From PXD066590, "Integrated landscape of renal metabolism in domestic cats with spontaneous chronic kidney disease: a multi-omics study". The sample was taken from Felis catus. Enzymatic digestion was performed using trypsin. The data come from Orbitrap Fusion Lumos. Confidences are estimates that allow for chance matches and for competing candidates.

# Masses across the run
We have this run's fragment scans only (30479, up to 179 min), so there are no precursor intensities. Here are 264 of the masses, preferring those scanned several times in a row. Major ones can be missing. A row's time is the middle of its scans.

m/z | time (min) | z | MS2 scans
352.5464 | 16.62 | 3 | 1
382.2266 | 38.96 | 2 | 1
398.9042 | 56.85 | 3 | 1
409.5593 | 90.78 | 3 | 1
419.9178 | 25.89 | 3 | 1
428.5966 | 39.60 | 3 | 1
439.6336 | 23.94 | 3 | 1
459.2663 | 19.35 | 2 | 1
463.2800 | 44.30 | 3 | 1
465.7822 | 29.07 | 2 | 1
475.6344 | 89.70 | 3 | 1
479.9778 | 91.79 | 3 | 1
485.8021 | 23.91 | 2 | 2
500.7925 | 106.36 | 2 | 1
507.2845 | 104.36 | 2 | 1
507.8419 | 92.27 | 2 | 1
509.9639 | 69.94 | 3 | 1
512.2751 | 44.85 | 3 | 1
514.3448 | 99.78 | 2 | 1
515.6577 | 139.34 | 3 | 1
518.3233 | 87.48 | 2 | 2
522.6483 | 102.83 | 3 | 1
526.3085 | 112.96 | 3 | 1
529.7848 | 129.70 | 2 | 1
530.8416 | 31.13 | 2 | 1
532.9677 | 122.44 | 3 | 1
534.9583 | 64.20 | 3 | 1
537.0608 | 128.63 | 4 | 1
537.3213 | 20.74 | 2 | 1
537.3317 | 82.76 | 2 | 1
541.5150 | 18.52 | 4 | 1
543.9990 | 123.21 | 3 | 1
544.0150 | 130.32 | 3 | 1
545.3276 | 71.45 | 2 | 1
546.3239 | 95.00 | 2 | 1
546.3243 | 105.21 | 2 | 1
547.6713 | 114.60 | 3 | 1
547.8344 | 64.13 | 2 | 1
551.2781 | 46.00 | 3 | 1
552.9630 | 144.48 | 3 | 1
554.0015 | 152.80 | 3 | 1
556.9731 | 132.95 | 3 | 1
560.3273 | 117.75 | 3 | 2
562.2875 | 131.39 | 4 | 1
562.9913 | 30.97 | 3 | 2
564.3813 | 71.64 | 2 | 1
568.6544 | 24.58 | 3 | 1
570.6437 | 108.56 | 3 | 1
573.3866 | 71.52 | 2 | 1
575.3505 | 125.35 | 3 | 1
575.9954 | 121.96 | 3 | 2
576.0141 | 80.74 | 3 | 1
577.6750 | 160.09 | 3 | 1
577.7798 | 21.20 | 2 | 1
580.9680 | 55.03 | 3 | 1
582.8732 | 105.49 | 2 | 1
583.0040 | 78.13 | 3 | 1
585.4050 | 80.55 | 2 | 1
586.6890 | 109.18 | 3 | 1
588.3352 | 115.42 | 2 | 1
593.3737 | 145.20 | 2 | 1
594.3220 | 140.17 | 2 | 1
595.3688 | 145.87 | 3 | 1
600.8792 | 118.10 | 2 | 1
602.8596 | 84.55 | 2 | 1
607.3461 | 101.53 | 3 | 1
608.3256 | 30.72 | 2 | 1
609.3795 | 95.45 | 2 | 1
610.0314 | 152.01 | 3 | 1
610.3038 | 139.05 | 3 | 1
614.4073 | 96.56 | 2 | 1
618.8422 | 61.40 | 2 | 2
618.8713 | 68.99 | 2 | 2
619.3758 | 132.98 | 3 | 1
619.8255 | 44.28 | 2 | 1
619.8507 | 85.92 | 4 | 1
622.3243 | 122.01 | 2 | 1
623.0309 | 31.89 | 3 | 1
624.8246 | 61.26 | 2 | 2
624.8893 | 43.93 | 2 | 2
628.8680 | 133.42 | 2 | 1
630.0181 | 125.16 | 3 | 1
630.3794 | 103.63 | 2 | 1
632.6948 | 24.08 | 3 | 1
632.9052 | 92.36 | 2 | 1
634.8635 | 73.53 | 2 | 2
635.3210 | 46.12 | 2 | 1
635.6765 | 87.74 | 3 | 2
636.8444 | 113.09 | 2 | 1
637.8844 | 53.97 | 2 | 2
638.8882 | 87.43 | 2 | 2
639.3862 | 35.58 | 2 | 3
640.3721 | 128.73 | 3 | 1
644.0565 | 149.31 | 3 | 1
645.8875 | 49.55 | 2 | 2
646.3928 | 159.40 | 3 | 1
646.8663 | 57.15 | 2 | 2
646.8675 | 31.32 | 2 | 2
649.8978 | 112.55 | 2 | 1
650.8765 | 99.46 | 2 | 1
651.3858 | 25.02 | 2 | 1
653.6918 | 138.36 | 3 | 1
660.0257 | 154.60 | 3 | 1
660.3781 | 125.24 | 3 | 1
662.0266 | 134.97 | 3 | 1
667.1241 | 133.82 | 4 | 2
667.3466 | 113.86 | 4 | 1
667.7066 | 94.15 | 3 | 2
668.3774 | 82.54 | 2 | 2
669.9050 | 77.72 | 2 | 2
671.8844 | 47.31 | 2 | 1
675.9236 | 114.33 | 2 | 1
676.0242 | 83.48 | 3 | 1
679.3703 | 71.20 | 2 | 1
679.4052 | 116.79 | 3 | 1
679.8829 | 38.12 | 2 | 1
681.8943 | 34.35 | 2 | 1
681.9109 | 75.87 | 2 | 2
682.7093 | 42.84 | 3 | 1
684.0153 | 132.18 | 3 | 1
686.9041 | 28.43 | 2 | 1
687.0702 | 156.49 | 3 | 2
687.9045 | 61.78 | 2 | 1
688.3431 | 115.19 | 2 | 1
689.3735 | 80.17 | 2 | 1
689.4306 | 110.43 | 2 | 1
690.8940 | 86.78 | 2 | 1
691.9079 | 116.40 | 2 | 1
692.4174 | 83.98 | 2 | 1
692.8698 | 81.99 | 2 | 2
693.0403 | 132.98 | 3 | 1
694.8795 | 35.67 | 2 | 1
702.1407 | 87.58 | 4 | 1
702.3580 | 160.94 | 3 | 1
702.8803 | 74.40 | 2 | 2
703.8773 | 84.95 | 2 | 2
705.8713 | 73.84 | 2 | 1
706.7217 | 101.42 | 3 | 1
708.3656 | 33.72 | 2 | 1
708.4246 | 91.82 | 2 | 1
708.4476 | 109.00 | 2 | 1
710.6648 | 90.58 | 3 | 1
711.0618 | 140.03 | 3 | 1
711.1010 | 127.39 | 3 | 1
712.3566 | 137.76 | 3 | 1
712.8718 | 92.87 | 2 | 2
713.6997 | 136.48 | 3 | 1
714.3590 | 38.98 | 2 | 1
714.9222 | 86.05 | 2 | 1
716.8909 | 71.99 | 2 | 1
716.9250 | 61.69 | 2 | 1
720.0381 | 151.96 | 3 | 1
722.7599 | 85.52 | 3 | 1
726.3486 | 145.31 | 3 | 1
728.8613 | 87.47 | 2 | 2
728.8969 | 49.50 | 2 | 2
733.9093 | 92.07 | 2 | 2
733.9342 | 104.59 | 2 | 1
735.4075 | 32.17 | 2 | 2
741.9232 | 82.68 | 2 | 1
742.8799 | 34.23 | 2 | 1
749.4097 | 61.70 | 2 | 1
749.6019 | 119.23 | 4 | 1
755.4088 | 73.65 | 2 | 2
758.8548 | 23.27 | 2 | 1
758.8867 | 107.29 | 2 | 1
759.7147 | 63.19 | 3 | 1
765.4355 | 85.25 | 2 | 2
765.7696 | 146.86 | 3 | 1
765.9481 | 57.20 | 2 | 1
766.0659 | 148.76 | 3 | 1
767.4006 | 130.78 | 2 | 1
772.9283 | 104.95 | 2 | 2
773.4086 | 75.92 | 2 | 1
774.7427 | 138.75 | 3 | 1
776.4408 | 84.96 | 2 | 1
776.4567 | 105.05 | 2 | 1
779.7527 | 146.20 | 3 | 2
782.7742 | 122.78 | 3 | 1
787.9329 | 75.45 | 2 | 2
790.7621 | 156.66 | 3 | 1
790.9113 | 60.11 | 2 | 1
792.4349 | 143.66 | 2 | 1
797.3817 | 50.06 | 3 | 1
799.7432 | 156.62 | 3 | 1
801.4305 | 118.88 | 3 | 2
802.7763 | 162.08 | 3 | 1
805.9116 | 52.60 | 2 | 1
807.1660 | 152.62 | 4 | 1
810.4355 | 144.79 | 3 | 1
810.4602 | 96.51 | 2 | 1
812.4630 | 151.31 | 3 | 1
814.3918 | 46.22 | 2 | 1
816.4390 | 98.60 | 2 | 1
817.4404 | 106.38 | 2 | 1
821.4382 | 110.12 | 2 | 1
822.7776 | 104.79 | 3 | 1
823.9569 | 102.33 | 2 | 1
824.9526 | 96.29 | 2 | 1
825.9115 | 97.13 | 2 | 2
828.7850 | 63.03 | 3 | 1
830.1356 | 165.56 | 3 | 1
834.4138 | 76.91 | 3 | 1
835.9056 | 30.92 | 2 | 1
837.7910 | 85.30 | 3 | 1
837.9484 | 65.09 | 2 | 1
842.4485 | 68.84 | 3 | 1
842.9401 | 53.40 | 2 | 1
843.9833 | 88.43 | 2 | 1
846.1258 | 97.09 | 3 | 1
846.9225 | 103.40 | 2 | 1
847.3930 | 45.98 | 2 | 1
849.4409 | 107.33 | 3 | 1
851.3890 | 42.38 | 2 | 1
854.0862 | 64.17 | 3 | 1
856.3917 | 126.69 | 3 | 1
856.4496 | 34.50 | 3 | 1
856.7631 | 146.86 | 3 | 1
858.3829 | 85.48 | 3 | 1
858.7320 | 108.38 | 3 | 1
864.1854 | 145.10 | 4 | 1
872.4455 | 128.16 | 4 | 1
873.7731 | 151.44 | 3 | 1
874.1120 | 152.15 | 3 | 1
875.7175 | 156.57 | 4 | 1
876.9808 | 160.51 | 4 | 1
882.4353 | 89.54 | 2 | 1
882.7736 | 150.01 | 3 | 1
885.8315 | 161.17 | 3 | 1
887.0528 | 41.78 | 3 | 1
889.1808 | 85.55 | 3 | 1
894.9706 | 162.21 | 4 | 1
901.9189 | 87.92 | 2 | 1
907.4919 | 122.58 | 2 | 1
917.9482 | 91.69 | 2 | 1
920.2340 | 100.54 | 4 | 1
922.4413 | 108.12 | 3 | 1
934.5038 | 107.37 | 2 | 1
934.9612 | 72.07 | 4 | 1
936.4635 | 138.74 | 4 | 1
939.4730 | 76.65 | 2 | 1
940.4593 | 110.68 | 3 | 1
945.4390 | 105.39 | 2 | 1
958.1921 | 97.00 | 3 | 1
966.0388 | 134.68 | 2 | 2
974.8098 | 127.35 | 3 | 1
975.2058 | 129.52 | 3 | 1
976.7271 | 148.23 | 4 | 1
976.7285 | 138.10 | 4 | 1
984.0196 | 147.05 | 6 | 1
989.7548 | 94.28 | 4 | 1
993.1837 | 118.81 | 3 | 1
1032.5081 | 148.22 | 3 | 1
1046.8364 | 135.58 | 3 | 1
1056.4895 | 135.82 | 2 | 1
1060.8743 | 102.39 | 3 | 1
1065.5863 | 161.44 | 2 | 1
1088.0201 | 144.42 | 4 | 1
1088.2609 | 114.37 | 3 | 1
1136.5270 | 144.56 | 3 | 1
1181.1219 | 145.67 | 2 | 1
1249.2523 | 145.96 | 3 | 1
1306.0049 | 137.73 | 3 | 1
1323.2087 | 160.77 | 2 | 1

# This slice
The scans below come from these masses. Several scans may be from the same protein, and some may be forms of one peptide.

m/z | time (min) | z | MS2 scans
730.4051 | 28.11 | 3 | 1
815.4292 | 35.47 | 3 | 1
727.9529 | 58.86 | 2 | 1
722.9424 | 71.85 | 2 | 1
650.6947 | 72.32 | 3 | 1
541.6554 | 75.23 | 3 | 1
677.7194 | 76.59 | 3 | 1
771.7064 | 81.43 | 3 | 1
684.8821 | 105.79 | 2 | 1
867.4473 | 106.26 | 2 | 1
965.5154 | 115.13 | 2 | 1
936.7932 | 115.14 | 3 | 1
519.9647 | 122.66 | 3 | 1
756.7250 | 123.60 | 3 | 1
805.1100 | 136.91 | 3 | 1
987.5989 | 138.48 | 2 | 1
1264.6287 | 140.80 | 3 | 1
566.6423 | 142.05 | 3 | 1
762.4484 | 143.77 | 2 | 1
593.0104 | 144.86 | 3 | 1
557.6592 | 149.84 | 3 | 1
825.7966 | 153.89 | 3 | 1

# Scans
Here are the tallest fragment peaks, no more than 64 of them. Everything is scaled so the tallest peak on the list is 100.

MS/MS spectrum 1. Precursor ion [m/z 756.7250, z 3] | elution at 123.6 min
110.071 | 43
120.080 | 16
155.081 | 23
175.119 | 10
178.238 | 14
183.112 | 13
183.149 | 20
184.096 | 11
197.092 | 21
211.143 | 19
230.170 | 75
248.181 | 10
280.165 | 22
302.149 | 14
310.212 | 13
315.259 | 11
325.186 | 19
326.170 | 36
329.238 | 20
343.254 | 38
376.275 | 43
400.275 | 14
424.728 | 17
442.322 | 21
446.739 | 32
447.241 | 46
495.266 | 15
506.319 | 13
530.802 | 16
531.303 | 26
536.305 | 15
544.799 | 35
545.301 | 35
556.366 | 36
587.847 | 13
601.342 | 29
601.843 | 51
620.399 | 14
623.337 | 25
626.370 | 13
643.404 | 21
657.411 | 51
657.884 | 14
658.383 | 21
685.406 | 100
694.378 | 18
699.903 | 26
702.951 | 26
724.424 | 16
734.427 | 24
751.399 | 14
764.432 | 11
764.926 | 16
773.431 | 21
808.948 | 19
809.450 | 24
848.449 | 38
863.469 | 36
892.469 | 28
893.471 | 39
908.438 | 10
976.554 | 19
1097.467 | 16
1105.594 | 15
Sequence: [TMT6plex]-LYLDELEGGSNPGASC[Carbamidomethyl]K[TMT6plex] (confidence 99%)
From: PDZ domain-containing protein (GOPC, A0ABI7XD57)
Identified fragments: {"230.170": "cleaved tag", "315.259": "a1", "343.254": "b1", "376.275": "y1", "424.728": "y6 2+", "506.319": "b2", "536.305": "y2", "623.337": "y3", "694.378": "y4", "734.427": "b4", "751.399": "y5", "848.449": "y6", "863.469": "b5", "976.554": "b6", "1105.594": "b7"}

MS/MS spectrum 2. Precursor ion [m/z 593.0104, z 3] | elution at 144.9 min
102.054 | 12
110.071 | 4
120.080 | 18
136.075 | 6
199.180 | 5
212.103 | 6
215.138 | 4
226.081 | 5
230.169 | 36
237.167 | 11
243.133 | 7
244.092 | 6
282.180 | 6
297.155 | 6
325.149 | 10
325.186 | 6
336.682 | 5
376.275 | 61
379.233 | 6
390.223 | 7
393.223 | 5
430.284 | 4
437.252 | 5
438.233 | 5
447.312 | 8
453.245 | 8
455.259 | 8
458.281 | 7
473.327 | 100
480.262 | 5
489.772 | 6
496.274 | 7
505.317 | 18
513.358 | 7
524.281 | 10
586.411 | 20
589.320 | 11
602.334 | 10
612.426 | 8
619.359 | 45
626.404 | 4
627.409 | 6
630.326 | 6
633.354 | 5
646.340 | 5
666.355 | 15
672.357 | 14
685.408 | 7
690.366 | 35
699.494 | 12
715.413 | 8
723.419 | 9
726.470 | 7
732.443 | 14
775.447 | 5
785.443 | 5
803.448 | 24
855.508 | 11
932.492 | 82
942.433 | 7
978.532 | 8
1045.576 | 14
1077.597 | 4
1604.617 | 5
Sequence: [TMT6plex]-VEMTLEILNEK[TMT6plex] (confidence 99%)
From: C2 domain-containing protein (MYOF, A0ABI7XJ63)
Identified fragments: {"102.054": "Imm-E", "215.138": "int TL", "226.081": "int NE-H2O", "230.169": "cleaved tag", "243.133": "int LE", "244.092": "int NE", "376.275": "y1", "430.284": "a2", "458.281": "b2", "505.317": "y2", "589.320": "b3", "602.334": "y3-NH3", "619.359": "y3", "672.357": "b4-H2O", "690.366": "b4", "715.413": "y4-NH3", "732.443": "y4", "785.443": "b5-H2O", "803.448": "b5", "932.492": "b6", "1045.576": "b7"}

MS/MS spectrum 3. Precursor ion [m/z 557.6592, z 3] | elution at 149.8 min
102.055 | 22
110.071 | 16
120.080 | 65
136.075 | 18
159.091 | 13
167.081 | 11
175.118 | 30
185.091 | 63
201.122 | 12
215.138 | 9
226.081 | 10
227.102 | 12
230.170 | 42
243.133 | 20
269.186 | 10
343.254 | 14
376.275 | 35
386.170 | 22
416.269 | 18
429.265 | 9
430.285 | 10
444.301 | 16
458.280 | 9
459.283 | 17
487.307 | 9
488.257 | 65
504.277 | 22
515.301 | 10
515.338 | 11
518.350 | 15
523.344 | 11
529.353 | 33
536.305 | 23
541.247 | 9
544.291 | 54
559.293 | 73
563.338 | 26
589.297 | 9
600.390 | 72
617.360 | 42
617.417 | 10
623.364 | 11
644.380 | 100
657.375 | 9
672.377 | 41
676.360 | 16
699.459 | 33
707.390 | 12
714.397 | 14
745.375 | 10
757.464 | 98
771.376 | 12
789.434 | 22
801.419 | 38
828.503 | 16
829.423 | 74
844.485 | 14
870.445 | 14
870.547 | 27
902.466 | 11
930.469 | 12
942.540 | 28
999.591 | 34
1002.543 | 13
Sequence: [TMT6plex]-LTAEILELAGNAAR (confidence 99%)
From: Histone H2A (H2AC19, A0ABI8A933)
Identified fragments: {"102.055": "Imm-E", "175.118": "y1", "230.170": "cleaved tag", "343.254": "b1", "444.301": "b2", "488.257": "y5", "515.338": "b3", "559.293": "y6", "644.380": "b4", "672.377": "y7", "757.464": "b5", "801.419": "y8", "870.547": "b6", "999.591": "b7"}

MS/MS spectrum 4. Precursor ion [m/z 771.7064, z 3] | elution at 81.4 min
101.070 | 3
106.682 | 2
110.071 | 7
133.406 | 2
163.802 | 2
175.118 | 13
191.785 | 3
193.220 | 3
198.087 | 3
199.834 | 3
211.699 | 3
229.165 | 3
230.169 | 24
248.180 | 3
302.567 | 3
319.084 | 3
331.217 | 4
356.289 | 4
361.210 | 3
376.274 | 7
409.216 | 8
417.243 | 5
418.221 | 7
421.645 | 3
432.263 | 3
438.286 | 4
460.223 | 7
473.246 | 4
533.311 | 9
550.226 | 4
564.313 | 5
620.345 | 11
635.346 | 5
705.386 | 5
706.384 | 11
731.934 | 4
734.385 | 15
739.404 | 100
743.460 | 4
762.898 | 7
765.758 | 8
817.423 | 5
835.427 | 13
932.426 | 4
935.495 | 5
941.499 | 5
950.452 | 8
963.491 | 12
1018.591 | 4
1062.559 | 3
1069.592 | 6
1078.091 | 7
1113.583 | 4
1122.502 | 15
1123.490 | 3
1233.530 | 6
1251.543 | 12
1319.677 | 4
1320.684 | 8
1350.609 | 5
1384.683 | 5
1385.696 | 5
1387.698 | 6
Sequence: [TMT6plex]-TTTSNTQVEGDDEAAFLER (confidence 99%)
From: Caldesmon 1 (CALD1, A0ABI7WW06)
Identified fragments: {"101.070": "Imm-Q", "175.118": "y1", "230.169": "cleaved tag", "331.217": "b1", "409.216": "y7-H2O 2+", "417.243": "y3", "418.221": "y7 2+", "432.263": "b2", "533.311": "b3", "564.313": "y4", "620.345": "b4", "635.346": "y5", "706.384": "y6", "734.385": "b5", "817.423": "b6-H2O", "835.427": "b6", "932.426": "y17-H2O 2+", "935.495": "a7", "950.452": "y8", "963.491": "b7", "1062.559": "b8", "1122.502": "y10", "1233.530": "y11-H2O", "1251.543": "y11", "1350.609": "y12"}

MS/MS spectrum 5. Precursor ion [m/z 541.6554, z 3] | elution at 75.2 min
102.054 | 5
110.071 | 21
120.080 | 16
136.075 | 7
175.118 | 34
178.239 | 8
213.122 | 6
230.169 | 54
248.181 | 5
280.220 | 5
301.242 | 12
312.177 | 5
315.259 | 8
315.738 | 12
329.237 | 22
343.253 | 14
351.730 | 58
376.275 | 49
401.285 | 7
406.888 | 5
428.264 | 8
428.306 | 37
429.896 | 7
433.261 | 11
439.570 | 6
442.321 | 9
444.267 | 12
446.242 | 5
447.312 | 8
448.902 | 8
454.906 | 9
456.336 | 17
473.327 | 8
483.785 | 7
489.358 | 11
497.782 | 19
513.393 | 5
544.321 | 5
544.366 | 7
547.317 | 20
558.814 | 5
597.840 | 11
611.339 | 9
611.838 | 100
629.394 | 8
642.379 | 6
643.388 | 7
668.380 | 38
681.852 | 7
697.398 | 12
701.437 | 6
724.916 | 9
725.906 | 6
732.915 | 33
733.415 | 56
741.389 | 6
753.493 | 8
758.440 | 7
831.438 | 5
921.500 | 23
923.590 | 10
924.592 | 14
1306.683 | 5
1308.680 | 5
Sequence: [TMT6plex]-K[TMT6plex]DYEVELLR (confidence 99%)
From: HMG box domain-containing protein (UBTF, A0ABI7WNL0)
Identified fragments: {"102.054": "Imm-E", "136.075": "Imm-Y", "175.118": "y1", "230.169": "cleaved tag", "351.730": "b2 2+", "401.285": "y3", "433.261": "b3 2+", "497.782": "b4 2+", "547.317": "b5 2+", "611.838": "b6 2+", "629.394": "y5", "668.380": "b7 2+", "724.916": "b8 2+", "758.440": "y6", "921.500": "y7"}

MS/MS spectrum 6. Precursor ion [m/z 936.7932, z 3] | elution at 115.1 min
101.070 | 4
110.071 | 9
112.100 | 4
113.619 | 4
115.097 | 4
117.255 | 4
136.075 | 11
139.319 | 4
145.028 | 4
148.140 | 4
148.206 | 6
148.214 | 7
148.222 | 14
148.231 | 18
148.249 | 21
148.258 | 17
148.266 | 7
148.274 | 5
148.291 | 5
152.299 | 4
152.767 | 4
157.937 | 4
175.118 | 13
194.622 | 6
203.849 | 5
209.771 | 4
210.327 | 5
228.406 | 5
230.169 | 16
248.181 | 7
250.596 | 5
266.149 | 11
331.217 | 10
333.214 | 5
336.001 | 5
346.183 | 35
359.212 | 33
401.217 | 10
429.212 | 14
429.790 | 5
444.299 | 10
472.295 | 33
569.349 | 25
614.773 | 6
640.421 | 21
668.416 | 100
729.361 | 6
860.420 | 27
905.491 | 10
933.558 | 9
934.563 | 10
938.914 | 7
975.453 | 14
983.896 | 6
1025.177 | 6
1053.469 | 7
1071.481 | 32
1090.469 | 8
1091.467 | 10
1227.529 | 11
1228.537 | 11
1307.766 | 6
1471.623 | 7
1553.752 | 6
Sequence: [TMT6plex]-ELPVPPAYLQEDHDDGLQTDGNR (confidence 99%)
From: BH3-interacting domain death agonist (BID, A0ABI7YX20)
Identified fragments: {"101.070": "Imm-Q", "110.071": "Imm-H", "136.075": "Imm-Y", "175.118": "y1", "230.169": "cleaved tag", "266.149": "int PPA", "331.217": "a1", "346.183": "y3", "359.212": "b1", "429.212": "int PPAY", "444.299": "a2", "472.295": "b2", "569.349": "b3", "640.421": "a4", "668.416": "b4", "860.420": "y8", "933.558": "b7", "934.563": "b7 isotope", "975.453": "y9", "1090.469": "y10", "1091.467": "y10 isotope", "1227.529": "y11", "1228.537": "y11 isotope"}

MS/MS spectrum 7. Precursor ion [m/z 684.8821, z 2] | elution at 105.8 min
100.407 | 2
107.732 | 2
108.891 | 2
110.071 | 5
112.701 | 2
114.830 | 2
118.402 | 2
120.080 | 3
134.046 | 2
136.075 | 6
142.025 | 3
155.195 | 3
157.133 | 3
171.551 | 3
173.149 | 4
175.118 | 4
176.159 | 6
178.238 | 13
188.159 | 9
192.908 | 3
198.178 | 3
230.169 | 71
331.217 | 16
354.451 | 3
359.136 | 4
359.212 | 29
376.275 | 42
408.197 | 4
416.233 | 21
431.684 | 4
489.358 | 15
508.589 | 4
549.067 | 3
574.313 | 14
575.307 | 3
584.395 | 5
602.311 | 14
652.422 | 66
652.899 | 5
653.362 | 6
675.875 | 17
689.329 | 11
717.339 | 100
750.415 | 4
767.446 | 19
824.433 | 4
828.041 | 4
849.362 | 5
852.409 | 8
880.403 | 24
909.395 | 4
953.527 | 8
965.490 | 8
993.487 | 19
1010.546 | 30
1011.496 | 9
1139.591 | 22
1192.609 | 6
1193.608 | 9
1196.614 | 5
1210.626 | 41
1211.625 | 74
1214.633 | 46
Sequence: [TMT6plex]-EGWDYLK[TMT6plex] (confidence 99%)
From: MICOS complex subunit MIC13 (A0ABI7ZTI4)
Identified fragments: {"136.075": "Imm-Y", "230.169": "cleaved tag", "331.217": "a1", "359.136": "int GWD", "359.212": "b1", "376.275": "y1", "416.233": "b2", "489.358": "y2", "574.313": "a3", "602.311": "b3", "652.422": "y3", "675.875": "prec-H2O 2+", "717.339": "b4", "750.415": "y4-NH3", "767.446": "y4", "852.409": "a5", "880.403": "b5", "953.527": "y5", "965.490": "a6", "993.487": "b6", "1010.546": "y6"}

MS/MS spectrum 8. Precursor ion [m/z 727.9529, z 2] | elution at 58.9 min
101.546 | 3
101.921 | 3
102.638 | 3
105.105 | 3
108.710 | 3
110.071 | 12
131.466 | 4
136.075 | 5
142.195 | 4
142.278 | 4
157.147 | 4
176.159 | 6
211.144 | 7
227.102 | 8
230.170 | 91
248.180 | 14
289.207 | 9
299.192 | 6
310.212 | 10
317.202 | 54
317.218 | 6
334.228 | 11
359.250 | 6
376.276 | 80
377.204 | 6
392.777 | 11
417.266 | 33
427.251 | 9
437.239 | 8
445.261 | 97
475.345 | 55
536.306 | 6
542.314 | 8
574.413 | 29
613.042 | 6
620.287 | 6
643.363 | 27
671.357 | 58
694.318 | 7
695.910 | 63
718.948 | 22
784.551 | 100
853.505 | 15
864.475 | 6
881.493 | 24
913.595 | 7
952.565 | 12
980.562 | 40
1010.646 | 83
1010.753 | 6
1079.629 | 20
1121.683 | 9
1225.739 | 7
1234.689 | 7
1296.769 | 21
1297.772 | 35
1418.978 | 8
Sequence: [TMT6plex]-SQPEPLVVK[TMT6plex] (confidence 99%)
From: Methanethiol oxidase (SELENBP1, A0ABI7Z859)
Identified fragments: {"211.144": "int PL", "227.102": "int PE", "230.170": "cleaved tag", "289.207": "a1", "310.212": "int PLV", "317.202": "b1", "359.250": "y1-NH3", "376.276": "y1", "392.777": "y5 2+", "417.266": "a2", "427.251": "b2-H2O", "437.239": "int PEPL", "445.261": "b2", "475.345": "y2", "536.306": "int PEPLV", "542.314": "b3", "574.413": "y3", "643.363": "a4", "671.357": "b4", "718.948": "prec-H2O 2+", "784.551": "y5", "881.493": "b6", "913.595": "y6", "952.565": "a7", "980.562": "b7", "1010.646": "y7", "1079.629": "b8", "1121.683": "y8-NH3"}

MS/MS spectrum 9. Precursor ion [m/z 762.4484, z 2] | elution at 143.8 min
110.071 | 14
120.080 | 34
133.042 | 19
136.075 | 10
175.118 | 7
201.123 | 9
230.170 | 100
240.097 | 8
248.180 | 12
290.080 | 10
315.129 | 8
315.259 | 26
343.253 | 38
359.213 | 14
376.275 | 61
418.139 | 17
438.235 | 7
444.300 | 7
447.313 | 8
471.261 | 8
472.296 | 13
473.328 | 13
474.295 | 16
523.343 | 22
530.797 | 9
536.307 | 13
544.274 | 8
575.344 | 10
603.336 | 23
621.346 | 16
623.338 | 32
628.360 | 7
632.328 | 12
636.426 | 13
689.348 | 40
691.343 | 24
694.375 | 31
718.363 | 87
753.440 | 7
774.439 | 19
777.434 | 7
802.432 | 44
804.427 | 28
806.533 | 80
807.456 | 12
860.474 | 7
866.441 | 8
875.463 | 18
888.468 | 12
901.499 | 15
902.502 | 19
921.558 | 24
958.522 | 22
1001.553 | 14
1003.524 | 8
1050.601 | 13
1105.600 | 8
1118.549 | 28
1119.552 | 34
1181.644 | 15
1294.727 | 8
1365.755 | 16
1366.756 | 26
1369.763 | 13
Sequence: [TMT6plex]-IMEN[Deamidated]GLLFK[TMT6plex] (confidence 99%)
From: Glycerol-3-phosphate dehydrogenase [NAD(+)] (GPD1L, A0ABI7WYZ4)
Identified fragments: {"120.080": "Imm-F", "230.170": "cleaved tag", "315.259": "a1", "343.253": "b1", "376.275": "y1", "474.295": "b2", "523.343": "y2", "575.344": "a3", "603.336": "b3", "636.426": "y3", "718.363": "b4", "753.440": "prec-H2O 2+", "806.533": "y5", "860.474": "a6", "888.468": "b6", "921.558": "y6", "1001.553": "b7", "1050.601": "y7", "1181.644": "y8"}

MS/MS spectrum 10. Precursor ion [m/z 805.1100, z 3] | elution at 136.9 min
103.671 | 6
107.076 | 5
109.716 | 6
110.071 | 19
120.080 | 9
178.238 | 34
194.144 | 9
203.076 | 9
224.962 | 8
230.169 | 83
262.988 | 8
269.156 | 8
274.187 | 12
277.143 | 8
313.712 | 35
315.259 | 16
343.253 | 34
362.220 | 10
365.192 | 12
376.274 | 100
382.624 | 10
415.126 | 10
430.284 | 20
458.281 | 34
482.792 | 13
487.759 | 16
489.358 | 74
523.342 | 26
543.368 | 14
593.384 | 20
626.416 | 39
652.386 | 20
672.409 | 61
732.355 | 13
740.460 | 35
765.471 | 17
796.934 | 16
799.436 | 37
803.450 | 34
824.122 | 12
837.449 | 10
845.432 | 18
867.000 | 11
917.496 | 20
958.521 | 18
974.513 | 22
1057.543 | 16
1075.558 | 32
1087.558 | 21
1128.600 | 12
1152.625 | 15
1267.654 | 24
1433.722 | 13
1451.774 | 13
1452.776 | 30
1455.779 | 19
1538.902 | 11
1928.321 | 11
Sequence: [TMT6plex]-ISIEMNGTLEDQLNHLK[TMT6plex] (confidence 99%)
From: Actinin alpha 4 (ACTN4, A0ABI8AA22)
Identified fragments: {"110.071": "Imm-H", "230.169": "cleaved tag", "313.712": "y3 2+", "315.259": "a1", "343.253": "b1", "362.220": "y4-NH3 2+", "365.192": "int LNH", "376.274": "y1", "430.284": "b2", "482.792": "y6-NH3 2+", "489.358": "y2", "543.368": "b3", "626.416": "y3", "672.409": "b4", "740.460": "y4", "796.934": "y12-H2O 2+", "799.436": "prec-NH3 3+", "803.450": "b5", "917.496": "b6", "974.513": "b7", "1057.543": "b8-H2O", "1075.558": "b8"}

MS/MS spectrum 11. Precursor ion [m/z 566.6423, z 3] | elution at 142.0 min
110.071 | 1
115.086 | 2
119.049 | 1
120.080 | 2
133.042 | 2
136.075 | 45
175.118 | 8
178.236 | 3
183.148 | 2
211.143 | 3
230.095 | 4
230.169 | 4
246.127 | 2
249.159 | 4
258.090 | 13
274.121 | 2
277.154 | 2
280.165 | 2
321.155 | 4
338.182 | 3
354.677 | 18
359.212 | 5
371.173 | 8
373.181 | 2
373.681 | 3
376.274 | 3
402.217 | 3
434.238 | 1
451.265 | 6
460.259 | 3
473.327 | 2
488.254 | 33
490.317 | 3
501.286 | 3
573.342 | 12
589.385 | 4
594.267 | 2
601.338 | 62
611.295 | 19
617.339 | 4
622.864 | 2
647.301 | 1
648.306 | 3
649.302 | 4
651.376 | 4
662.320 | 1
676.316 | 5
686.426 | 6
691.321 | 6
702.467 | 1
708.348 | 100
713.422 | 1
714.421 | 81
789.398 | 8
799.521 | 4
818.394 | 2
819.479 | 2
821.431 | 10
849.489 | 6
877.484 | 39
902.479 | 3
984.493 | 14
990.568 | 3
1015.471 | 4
Sequence: [TMT6plex]-EEIIYLPC[Carbamidomethyl]IYR (confidence 99%)
From: Methanethiol oxidase (SELENBP1, A0ABI7Z859)
Identified fragments: {"133.042": "Imm-C(cam)", "136.075": "Imm-Y", "175.118": "y1", "183.148": "int LP-CO", "211.143": "int LP", "230.095": "int PC[Carbamidomethyl]-CO", "230.169": "cleaved tag", "246.127": "int C[Carbamidomethyl]I-CO", "249.159": "int IY-CO", "258.090": "int PC[Carbamidomethyl]", "274.121": "int C[Carbamidomethyl]I", "277.154": "int IY", "321.155": "y2-NH3", "338.182": "y2", "354.677": "y5 2+", "359.212": "b1", "371.173": "int LPC[Carbamidomethyl]", "434.238": "y3-NH3", "451.265": "y3", "460.259": "a2", "488.254": "b2", "573.342": "a3", "594.267": "y4-NH3", "601.338": "b3", "611.295": "y4", "686.426": "a4", "691.321": "y5-NH3", "708.348": "y5", "714.421": "b4", "821.431": "y6", "849.489": "a5", "877.484": "b5", "984.493": "y7", "990.568": "b6"}

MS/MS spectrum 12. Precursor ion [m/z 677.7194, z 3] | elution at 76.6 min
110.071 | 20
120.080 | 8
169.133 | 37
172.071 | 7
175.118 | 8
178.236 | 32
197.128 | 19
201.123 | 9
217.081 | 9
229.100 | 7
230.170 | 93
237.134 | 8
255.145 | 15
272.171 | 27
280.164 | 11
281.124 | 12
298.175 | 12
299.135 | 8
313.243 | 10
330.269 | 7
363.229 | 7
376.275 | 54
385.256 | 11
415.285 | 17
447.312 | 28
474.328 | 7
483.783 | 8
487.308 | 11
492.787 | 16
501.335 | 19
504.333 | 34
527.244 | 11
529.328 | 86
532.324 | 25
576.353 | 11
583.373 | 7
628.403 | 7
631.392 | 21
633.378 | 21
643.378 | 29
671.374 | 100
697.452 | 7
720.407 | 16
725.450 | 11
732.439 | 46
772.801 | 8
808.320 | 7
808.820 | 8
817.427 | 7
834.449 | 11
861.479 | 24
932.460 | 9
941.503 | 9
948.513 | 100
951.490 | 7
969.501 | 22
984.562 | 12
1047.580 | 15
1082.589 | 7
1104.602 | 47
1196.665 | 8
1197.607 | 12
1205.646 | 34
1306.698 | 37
Sequence: NGK[TMT6plex]PVTTGVSETVFLPR (confidence 99%)
From: Ig-like domain-containing protein (HLA-DRA, A0ABI7Z7U1)
Identified fragments: {"120.080": "Imm-F", "169.133": "int PV-CO", "172.071": "b2", "175.118": "y1", "197.128": "int PV", "201.123": "int VT", "217.081": "int SE", "230.170": "cleaved tag", "255.145": "y2-NH3", "272.171": "y2", "280.164": "int PVT-H2O", "298.175": "int PVT", "363.229": "b5 2+", "385.256": "y3", "415.285": "int GK[TMT6plex]", "483.783": "b8-H2O 2+", "492.787": "b8 2+", "501.335": "a3", "529.328": "b3", "532.324": "y4", "631.392": "y5", "697.452": "a5", "725.450": "b5", "732.439": "y6", "861.479": "y7", "948.513": "y8", "984.562": "b8", "1047.580": "y9", "1104.602": "y10", "1205.646": "y11", "1306.698": "y12"}

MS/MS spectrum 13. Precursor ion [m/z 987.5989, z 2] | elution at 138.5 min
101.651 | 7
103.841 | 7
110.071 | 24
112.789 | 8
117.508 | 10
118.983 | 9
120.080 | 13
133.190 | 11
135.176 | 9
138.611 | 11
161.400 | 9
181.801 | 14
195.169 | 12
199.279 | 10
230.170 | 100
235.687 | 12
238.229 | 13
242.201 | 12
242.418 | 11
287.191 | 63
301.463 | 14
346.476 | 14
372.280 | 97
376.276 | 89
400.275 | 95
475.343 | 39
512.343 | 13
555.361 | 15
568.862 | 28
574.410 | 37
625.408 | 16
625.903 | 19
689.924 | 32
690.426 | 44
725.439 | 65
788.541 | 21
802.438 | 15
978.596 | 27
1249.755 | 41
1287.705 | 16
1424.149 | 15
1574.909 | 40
Sequence: [TMT6plex]-GIPLDSSSSLTIVVK[TMT6plex] (confidence 99%)
From: C2 domain-containing protein (MYOF, A0ABI7XJ63)
Identified fragments: {"230.170": "cleaved tag", "287.191": "b1", "372.280": "a2", "376.276": "y1", "400.275": "b2", "475.343": "y2", "574.410": "y3", "725.439": "b5", "788.541": "y5", "978.596": "prec-H2O 2+", "1249.755": "y10", "1287.705": "b11", "1574.909": "y13"}

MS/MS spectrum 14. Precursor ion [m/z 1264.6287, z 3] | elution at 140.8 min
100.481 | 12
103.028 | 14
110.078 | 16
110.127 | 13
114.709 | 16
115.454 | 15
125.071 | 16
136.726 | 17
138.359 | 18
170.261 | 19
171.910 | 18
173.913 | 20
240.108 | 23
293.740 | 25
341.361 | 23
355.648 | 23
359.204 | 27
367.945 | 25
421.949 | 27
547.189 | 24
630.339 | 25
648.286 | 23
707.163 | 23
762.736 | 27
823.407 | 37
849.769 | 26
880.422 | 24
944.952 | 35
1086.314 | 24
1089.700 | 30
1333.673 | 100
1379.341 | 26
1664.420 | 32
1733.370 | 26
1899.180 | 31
Sequence: [TMT6plex]-REDAITQQNTMQNEAASLLDPGSSYLLQEPSR (confidence 60%)
From: Pro-apoptotic WT1 regulator (PAWR, A0ABI7X3Y7), if the peptide is right
Identified fragments: {"359.204": "y3", "630.339": "b3", "823.407": "b12 2+", "880.422": "b13 2+", "944.952": "b14 2+", "1333.673": "y12"}

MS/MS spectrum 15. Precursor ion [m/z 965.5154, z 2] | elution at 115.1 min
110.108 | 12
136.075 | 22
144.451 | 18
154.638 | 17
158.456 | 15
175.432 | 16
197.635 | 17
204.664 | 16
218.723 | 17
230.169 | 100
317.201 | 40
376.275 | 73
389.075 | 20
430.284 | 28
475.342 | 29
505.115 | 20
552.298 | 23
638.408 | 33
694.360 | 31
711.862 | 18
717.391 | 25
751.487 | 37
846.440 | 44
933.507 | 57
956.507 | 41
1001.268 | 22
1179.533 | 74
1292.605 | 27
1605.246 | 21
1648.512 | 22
Sequence: [TMT6plex]-SITGEEMSDIYVK[TMT6plex] (confidence 99%)
From: C2 domain-containing protein (MYOF, A0ABI7XJ63)
Identified fragments: {"136.075": "Imm-Y", "230.169": "cleaved tag", "317.201": "b1", "376.275": "y1", "430.284": "b2", "475.342": "y2", "638.408": "y3", "717.391": "b5", "751.487": "y4", "846.440": "b6", "956.507": "prec-H2O 2+", "1179.533": "b9", "1292.605": "b10"}

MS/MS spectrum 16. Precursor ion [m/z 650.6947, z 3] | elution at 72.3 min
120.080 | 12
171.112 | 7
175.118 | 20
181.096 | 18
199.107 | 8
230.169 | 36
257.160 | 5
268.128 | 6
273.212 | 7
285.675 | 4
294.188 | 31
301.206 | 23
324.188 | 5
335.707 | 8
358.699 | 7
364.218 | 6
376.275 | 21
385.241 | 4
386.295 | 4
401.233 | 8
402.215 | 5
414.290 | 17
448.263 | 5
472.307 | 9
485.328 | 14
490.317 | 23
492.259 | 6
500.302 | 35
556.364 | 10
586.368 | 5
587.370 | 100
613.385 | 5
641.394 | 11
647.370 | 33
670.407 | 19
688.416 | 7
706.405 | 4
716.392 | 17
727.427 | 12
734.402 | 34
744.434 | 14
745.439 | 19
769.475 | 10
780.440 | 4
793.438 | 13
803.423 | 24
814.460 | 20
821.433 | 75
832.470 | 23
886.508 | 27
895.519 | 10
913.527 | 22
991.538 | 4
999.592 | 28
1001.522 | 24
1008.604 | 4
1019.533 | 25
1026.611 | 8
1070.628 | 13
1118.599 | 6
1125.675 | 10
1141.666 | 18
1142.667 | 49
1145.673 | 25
Sequence: [TMT6plex]-GNVFSSPTVSGTPNK[TMT6plex] (confidence 99%)
From: Caldesmon 1 (CALD1, A0ABI7WW06)
Identified fragments: {"120.080": "Imm-F", "171.112": "int PT-CO", "181.096": "int PT-H2O", "199.107": "int PT", "230.169": "cleaved tag", "285.675": "y3-NH3 2+", "294.188": "y3 2+", "335.707": "y4-H2O 2+", "364.218": "y5-H2O 2+", "376.275": "y1", "401.233": "b2", "472.307": "a3", "490.317": "y2", "500.302": "b3", "587.370": "y3", "647.370": "b4", "670.407": "y4-H2O", "688.416": "y4", "706.405": "a5", "716.392": "b5-H2O", "727.427": "y5-H2O", "734.402": "b5", "745.439": "y5", "793.438": "a6", "803.423": "b6-H2O", "814.460": "y6-H2O", "821.433": "b6", "832.470": "y6", "913.527": "y7-H2O", "991.538": "a8", "1001.522": "b8-H2O", "1019.533": "b8", "1118.599": "b9"}

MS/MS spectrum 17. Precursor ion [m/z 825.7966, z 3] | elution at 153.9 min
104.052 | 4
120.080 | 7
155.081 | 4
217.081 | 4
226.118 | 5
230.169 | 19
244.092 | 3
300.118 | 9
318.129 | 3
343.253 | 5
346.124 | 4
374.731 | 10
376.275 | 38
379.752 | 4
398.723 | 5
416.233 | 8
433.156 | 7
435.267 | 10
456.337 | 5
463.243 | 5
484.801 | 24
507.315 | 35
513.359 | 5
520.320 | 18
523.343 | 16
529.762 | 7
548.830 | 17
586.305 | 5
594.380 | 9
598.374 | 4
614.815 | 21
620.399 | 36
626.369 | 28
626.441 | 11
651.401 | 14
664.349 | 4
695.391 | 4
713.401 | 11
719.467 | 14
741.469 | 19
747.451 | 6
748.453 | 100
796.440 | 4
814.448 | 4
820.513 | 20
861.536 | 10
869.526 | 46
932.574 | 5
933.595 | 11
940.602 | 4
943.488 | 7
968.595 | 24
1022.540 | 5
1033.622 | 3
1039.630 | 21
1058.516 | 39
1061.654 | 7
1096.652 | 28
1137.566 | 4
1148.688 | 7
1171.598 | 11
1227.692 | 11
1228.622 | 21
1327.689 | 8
Sequence: [TMT6plex]-GEPISTEDLGVSGALTVLMK[TMT6plex] (confidence 99%)
From: C-1-tetrahydrofolate synthase, cytoplasmic (MTHFD1, A0ABI8A560)
Identified fragments: {"104.052": "Imm-M", "230.169": "cleaved tag", "300.118": "int STE-H2O", "318.129": "int STE", "346.124": "int TED", "376.275": "y1", "416.233": "b2", "433.156": "int STED", "507.315": "y2", "598.374": "a4", "620.399": "y3", "626.369": "b4", "695.391": "b5-H2O", "713.401": "b5", "719.467": "y4", "796.440": "b6-H2O", "814.448": "b6", "820.513": "y5", "933.595": "y6", "943.488": "b7", "1058.516": "b8", "1061.654": "y8", "1148.688": "y9", "1171.598": "b9", "1228.622": "b10", "1327.689": "b11"}

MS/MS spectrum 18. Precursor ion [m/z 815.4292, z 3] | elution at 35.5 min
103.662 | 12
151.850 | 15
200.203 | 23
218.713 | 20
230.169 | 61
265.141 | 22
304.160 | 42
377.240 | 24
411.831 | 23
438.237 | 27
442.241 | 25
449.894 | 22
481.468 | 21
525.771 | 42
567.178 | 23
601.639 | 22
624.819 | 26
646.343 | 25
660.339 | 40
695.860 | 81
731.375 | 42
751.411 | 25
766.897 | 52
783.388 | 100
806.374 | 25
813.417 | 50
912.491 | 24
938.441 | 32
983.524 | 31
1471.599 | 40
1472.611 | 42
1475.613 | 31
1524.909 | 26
Sequence: [TMT6plex]-RPEDEPPPTAAAAVSASGAPPAR (confidence 90%)
From: Pro-apoptotic WT1 regulator (PAWR, A0ABI7X3Y7)
Identified fragments: {"230.169": "cleaved tag", "525.771": "b7 2+", "624.819": "b9 2+", "660.339": "b10 2+", "695.860": "b11 2+", "731.375": "b12 2+", "766.897": "b13 2+", "813.417": "y9", "912.491": "y10", "983.524": "y11"}

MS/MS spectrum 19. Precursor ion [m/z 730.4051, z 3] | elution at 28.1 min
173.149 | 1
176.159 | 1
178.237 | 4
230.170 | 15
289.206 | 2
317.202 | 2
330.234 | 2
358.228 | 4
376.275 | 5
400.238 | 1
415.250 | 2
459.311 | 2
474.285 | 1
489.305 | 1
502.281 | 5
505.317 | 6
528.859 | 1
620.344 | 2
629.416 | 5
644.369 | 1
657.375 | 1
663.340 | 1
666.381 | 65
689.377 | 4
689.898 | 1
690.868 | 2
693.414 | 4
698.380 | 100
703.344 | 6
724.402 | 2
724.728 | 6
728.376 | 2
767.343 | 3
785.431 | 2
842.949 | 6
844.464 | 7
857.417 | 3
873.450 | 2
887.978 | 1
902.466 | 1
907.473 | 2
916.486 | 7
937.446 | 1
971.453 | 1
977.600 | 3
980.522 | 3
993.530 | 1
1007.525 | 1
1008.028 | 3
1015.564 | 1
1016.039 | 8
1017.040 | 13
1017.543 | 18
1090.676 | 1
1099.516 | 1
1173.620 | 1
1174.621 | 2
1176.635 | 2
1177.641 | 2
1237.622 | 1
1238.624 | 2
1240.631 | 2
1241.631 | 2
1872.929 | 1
Sequence: [TMT6plex]-QGSPEENQIK[TMT6plex]DEK[TMT6plex] (confidence 99%)
From: a variant or close relative of Caldesmon 1 (CALD1, A0ABI7WW06)
Identified fragments: {"230.170": "cleaved tag", "330.234": "a1", "358.228": "b1", "376.275": "y1", "415.250": "b2", "474.285": "a3", "489.305": "y4 2+", "502.281": "b3", "505.317": "y2", "620.344": "y3", "724.402": "prec-H2O 3+", "724.728": "prec-NH3 3+", "728.376": "b5", "785.431": "b10 2+", "842.949": "b11 2+", "844.464": "y10 2+", "857.417": "b6", "887.978": "y11 2+", "907.473": "b12 2+", "916.486": "y12 2+", "971.453": "b7", "977.600": "y4", "1090.676": "y5", "1099.516": "b8"}

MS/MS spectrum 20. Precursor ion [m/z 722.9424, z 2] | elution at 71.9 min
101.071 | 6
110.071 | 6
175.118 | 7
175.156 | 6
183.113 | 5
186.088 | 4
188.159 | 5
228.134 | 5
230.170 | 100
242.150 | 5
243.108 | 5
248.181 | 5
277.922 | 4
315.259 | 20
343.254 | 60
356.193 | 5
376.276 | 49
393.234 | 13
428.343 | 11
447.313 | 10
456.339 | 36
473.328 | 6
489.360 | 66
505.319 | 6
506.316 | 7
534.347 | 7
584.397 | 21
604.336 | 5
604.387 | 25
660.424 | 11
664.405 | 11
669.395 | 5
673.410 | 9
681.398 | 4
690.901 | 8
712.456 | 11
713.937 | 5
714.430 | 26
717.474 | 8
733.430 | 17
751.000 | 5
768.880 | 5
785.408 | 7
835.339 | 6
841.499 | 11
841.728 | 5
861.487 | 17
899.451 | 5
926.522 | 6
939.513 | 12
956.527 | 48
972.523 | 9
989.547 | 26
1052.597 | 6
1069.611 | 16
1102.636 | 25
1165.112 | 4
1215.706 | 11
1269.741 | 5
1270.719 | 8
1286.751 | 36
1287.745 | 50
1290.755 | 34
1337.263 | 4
Sequence: [TMT6plex]-LIQQEDIK[TMT6plex] (confidence 99%)
From: L-2-hydroxyglutarate dehydrogenase, mitochondrial (L2HGDH, A0ABI7WK43)
Identified fragments: {"101.071": "Imm-Q", "230.170": "cleaved tag", "242.150": "int IQ", "315.259": "a1", "343.254": "b1", "376.276": "y1", "428.343": "a2", "456.339": "b2", "489.360": "y2", "584.397": "b3", "604.387": "y3", "712.456": "b4", "713.937": "prec-H2O 2+", "714.430": "prec-NH3 2+", "733.430": "y4", "841.499": "b5", "861.487": "y5", "956.527": "b6", "972.523": "y6-NH3", "989.547": "y6", "1069.611": "b7", "1102.636": "y7"}

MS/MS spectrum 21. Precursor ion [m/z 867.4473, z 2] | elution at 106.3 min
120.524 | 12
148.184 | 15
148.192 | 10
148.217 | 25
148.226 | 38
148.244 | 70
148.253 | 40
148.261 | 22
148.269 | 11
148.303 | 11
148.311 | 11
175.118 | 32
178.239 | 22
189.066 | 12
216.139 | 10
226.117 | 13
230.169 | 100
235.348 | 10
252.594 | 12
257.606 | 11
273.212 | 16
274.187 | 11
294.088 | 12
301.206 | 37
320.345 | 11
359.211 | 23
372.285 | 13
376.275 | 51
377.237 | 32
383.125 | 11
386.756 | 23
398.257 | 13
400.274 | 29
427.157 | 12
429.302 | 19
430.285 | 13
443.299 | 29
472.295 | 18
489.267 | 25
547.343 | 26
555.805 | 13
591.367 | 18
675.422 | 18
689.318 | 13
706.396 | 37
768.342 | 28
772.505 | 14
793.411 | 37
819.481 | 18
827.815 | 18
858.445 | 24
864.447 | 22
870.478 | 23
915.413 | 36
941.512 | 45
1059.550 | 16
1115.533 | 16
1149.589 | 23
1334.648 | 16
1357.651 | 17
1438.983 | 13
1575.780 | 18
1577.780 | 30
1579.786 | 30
Sequence: [TMT6plex]-FLESLPEEEQQR (confidence 65%)
From: HMG box domain-containing protein (UBTF, A0ABI7WNL0), if the peptide is right
Identified fragments: {"175.118": "y1", "230.169": "cleaved tag", "377.237": "b1", "591.367": "a3", "689.318": "y5", "706.396": "b4", "819.481": "b5", "858.445": "prec-H2O 2+", "915.413": "y7", "1115.533": "y9", "1357.651": "y11"}

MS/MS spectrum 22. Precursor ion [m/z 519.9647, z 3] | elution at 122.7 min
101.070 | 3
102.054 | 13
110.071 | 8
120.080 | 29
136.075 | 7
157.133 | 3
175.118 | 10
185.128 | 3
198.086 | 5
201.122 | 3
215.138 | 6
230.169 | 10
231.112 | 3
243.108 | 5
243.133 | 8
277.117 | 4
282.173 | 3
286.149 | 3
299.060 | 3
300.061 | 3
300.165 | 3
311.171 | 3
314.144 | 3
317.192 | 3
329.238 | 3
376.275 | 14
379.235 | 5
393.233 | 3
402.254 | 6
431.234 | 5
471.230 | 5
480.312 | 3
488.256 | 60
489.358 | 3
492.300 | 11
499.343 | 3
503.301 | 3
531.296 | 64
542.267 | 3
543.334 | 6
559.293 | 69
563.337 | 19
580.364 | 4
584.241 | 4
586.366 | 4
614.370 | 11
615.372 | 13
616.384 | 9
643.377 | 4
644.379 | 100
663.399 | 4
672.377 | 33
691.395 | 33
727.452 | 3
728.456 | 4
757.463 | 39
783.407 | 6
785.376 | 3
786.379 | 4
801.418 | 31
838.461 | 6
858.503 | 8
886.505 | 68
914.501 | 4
Compared with scan 3, the neutral mass is about 113.08 Da lighter. The peaks in common include scan 3's y1, y5, y6, y7 and y8. Shifted by that mass: scan 3's b3 to 402.254 (b2 here), b4 to 531.296 (b3 here), b5 to 644.379 (b4 here), b6 to 757.463 (b5 here), b7 to 886.505 (b6 here).
Sequence: [TMT6plex]-TAEILELAGNAAR (confidence 99%)
From: Histone H2A (H2AC19, A0ABI8A933)
Identified fragments: {"102.054": "Imm-E", "157.133": "int LA-CO", "175.118": "y1", "185.128": "int LA", "215.138": "int EI-CO", "230.169": "cleaved tag", "243.108": "int AGN", "243.133": "int EI", "300.165": "y3-NH3", "314.144": "int AGNA", "317.192": "y3", "402.254": "b2", "431.234": "y4", "471.230": "y5-NH3", "488.256": "y5", "503.301": "a3", "531.296": "b3", "542.267": "y6-NH3", "559.293": "y6", "616.384": "a4", "644.379": "b4", "672.377": "y7", "757.463": "b5", "783.407": "y8-H2O", "801.418": "y8", "886.505": "b6", "914.501": "y9"}

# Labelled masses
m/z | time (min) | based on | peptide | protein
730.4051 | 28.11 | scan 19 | [TMT6plex]-QGSPEENQIK[TMT6plex]DEK[TMT6plex] | a variant or close relative of CALD1
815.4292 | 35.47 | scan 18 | [TMT6plex]-RPEDEPPPTAAAAVSASGAPPAR | PAWR
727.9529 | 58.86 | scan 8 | [TMT6plex]-SQPEPLVVK[TMT6plex] | SELENBP1
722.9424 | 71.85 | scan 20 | [TMT6plex]-LIQQEDIK[TMT6plex] | L2HGDH
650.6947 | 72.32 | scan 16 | [TMT6plex]-GNVFSSPTVSGTPNK[TMT6plex] | CALD1
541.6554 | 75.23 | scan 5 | [TMT6plex]-K[TMT6plex]DYEVELLR | UBTF
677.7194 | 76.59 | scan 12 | NGK[TMT6plex]PVTTGVSETVFLPR | HLA-DRA
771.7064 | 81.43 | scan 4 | [TMT6plex]-TTTSNTQVEGDDEAAFLER | CALD1
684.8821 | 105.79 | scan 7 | [TMT6plex]-EGWDYLK[TMT6plex] | MICOS complex subunit MIC13 (A0ABI7ZTI4)
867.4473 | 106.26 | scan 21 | [TMT6plex]-FLESLPEEEQQR (uncertain) | UBTF, if the peptide is right
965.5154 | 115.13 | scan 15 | [TMT6plex]-SITGEEMSDIYVK[TMT6plex] | MYOF
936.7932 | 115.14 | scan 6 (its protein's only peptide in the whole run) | [TMT6plex]-ELPVPPAYLQEDHDDGLQTDGNR | BID (rests on one peptide)
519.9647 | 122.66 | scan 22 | [TMT6plex]-TAEILELAGNAAR | H2AC19
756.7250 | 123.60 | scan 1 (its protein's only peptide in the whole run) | [TMT6plex]-LYLDELEGGSNPGASC[Carbamidomethyl]K[TMT6plex] | GOPC (rests on one peptide)
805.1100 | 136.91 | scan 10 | [TMT6plex]-ISIEMNGTLEDQLNHLK[TMT6plex] | ACTN4
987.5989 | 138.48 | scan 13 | [TMT6plex]-GIPLDSSSSLTIVVK[TMT6plex] | MYOF
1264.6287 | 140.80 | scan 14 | [TMT6plex]-REDAITQQNTMQNEAASLLDPGSSYLLQEPSR (uncertain) | PAWR, if the peptide is right
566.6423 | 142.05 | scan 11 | [TMT6plex]-EEIIYLPC[Carbamidomethyl]IYR | SELENBP1
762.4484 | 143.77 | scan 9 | [TMT6plex]-IMEN[Deamidated]GLLFK[TMT6plex] | GPD1L
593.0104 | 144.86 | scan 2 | [TMT6plex]-VEMTLEILNEK[TMT6plex] | MYOF
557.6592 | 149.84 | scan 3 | [TMT6plex]-LTAEILELAGNAAR | H2AC19
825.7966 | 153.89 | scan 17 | [TMT6plex]-GEPISTEDLGVSGALTVLMK[TMT6plex] | MTHFD1

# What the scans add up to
- Scans 2, 13 and 15: 3 peptides of C2 domain-containing protein (MYOF, A0ABI7XJ63). These scans cover residues 56-70, 1825-1837 and 1985-1995 of its 2080 residues.
- Scans 3 and 22: 2 peptides of Histone H2A (H2AC19, A0ABI8A933). These scans cover residues 59-72 of its 191 residues.
- Scans 4, 16 and 19: 3 peptides of Caldesmon 1 (CALD1, A0ABI7WW06) or of its close relatives.
- Scans 8 and 11: 2 peptides of Methanethiol oxidase (SELENBP1, A0ABI7Z859). These scans cover residues 33-43 and 380-388 of its 481 residues.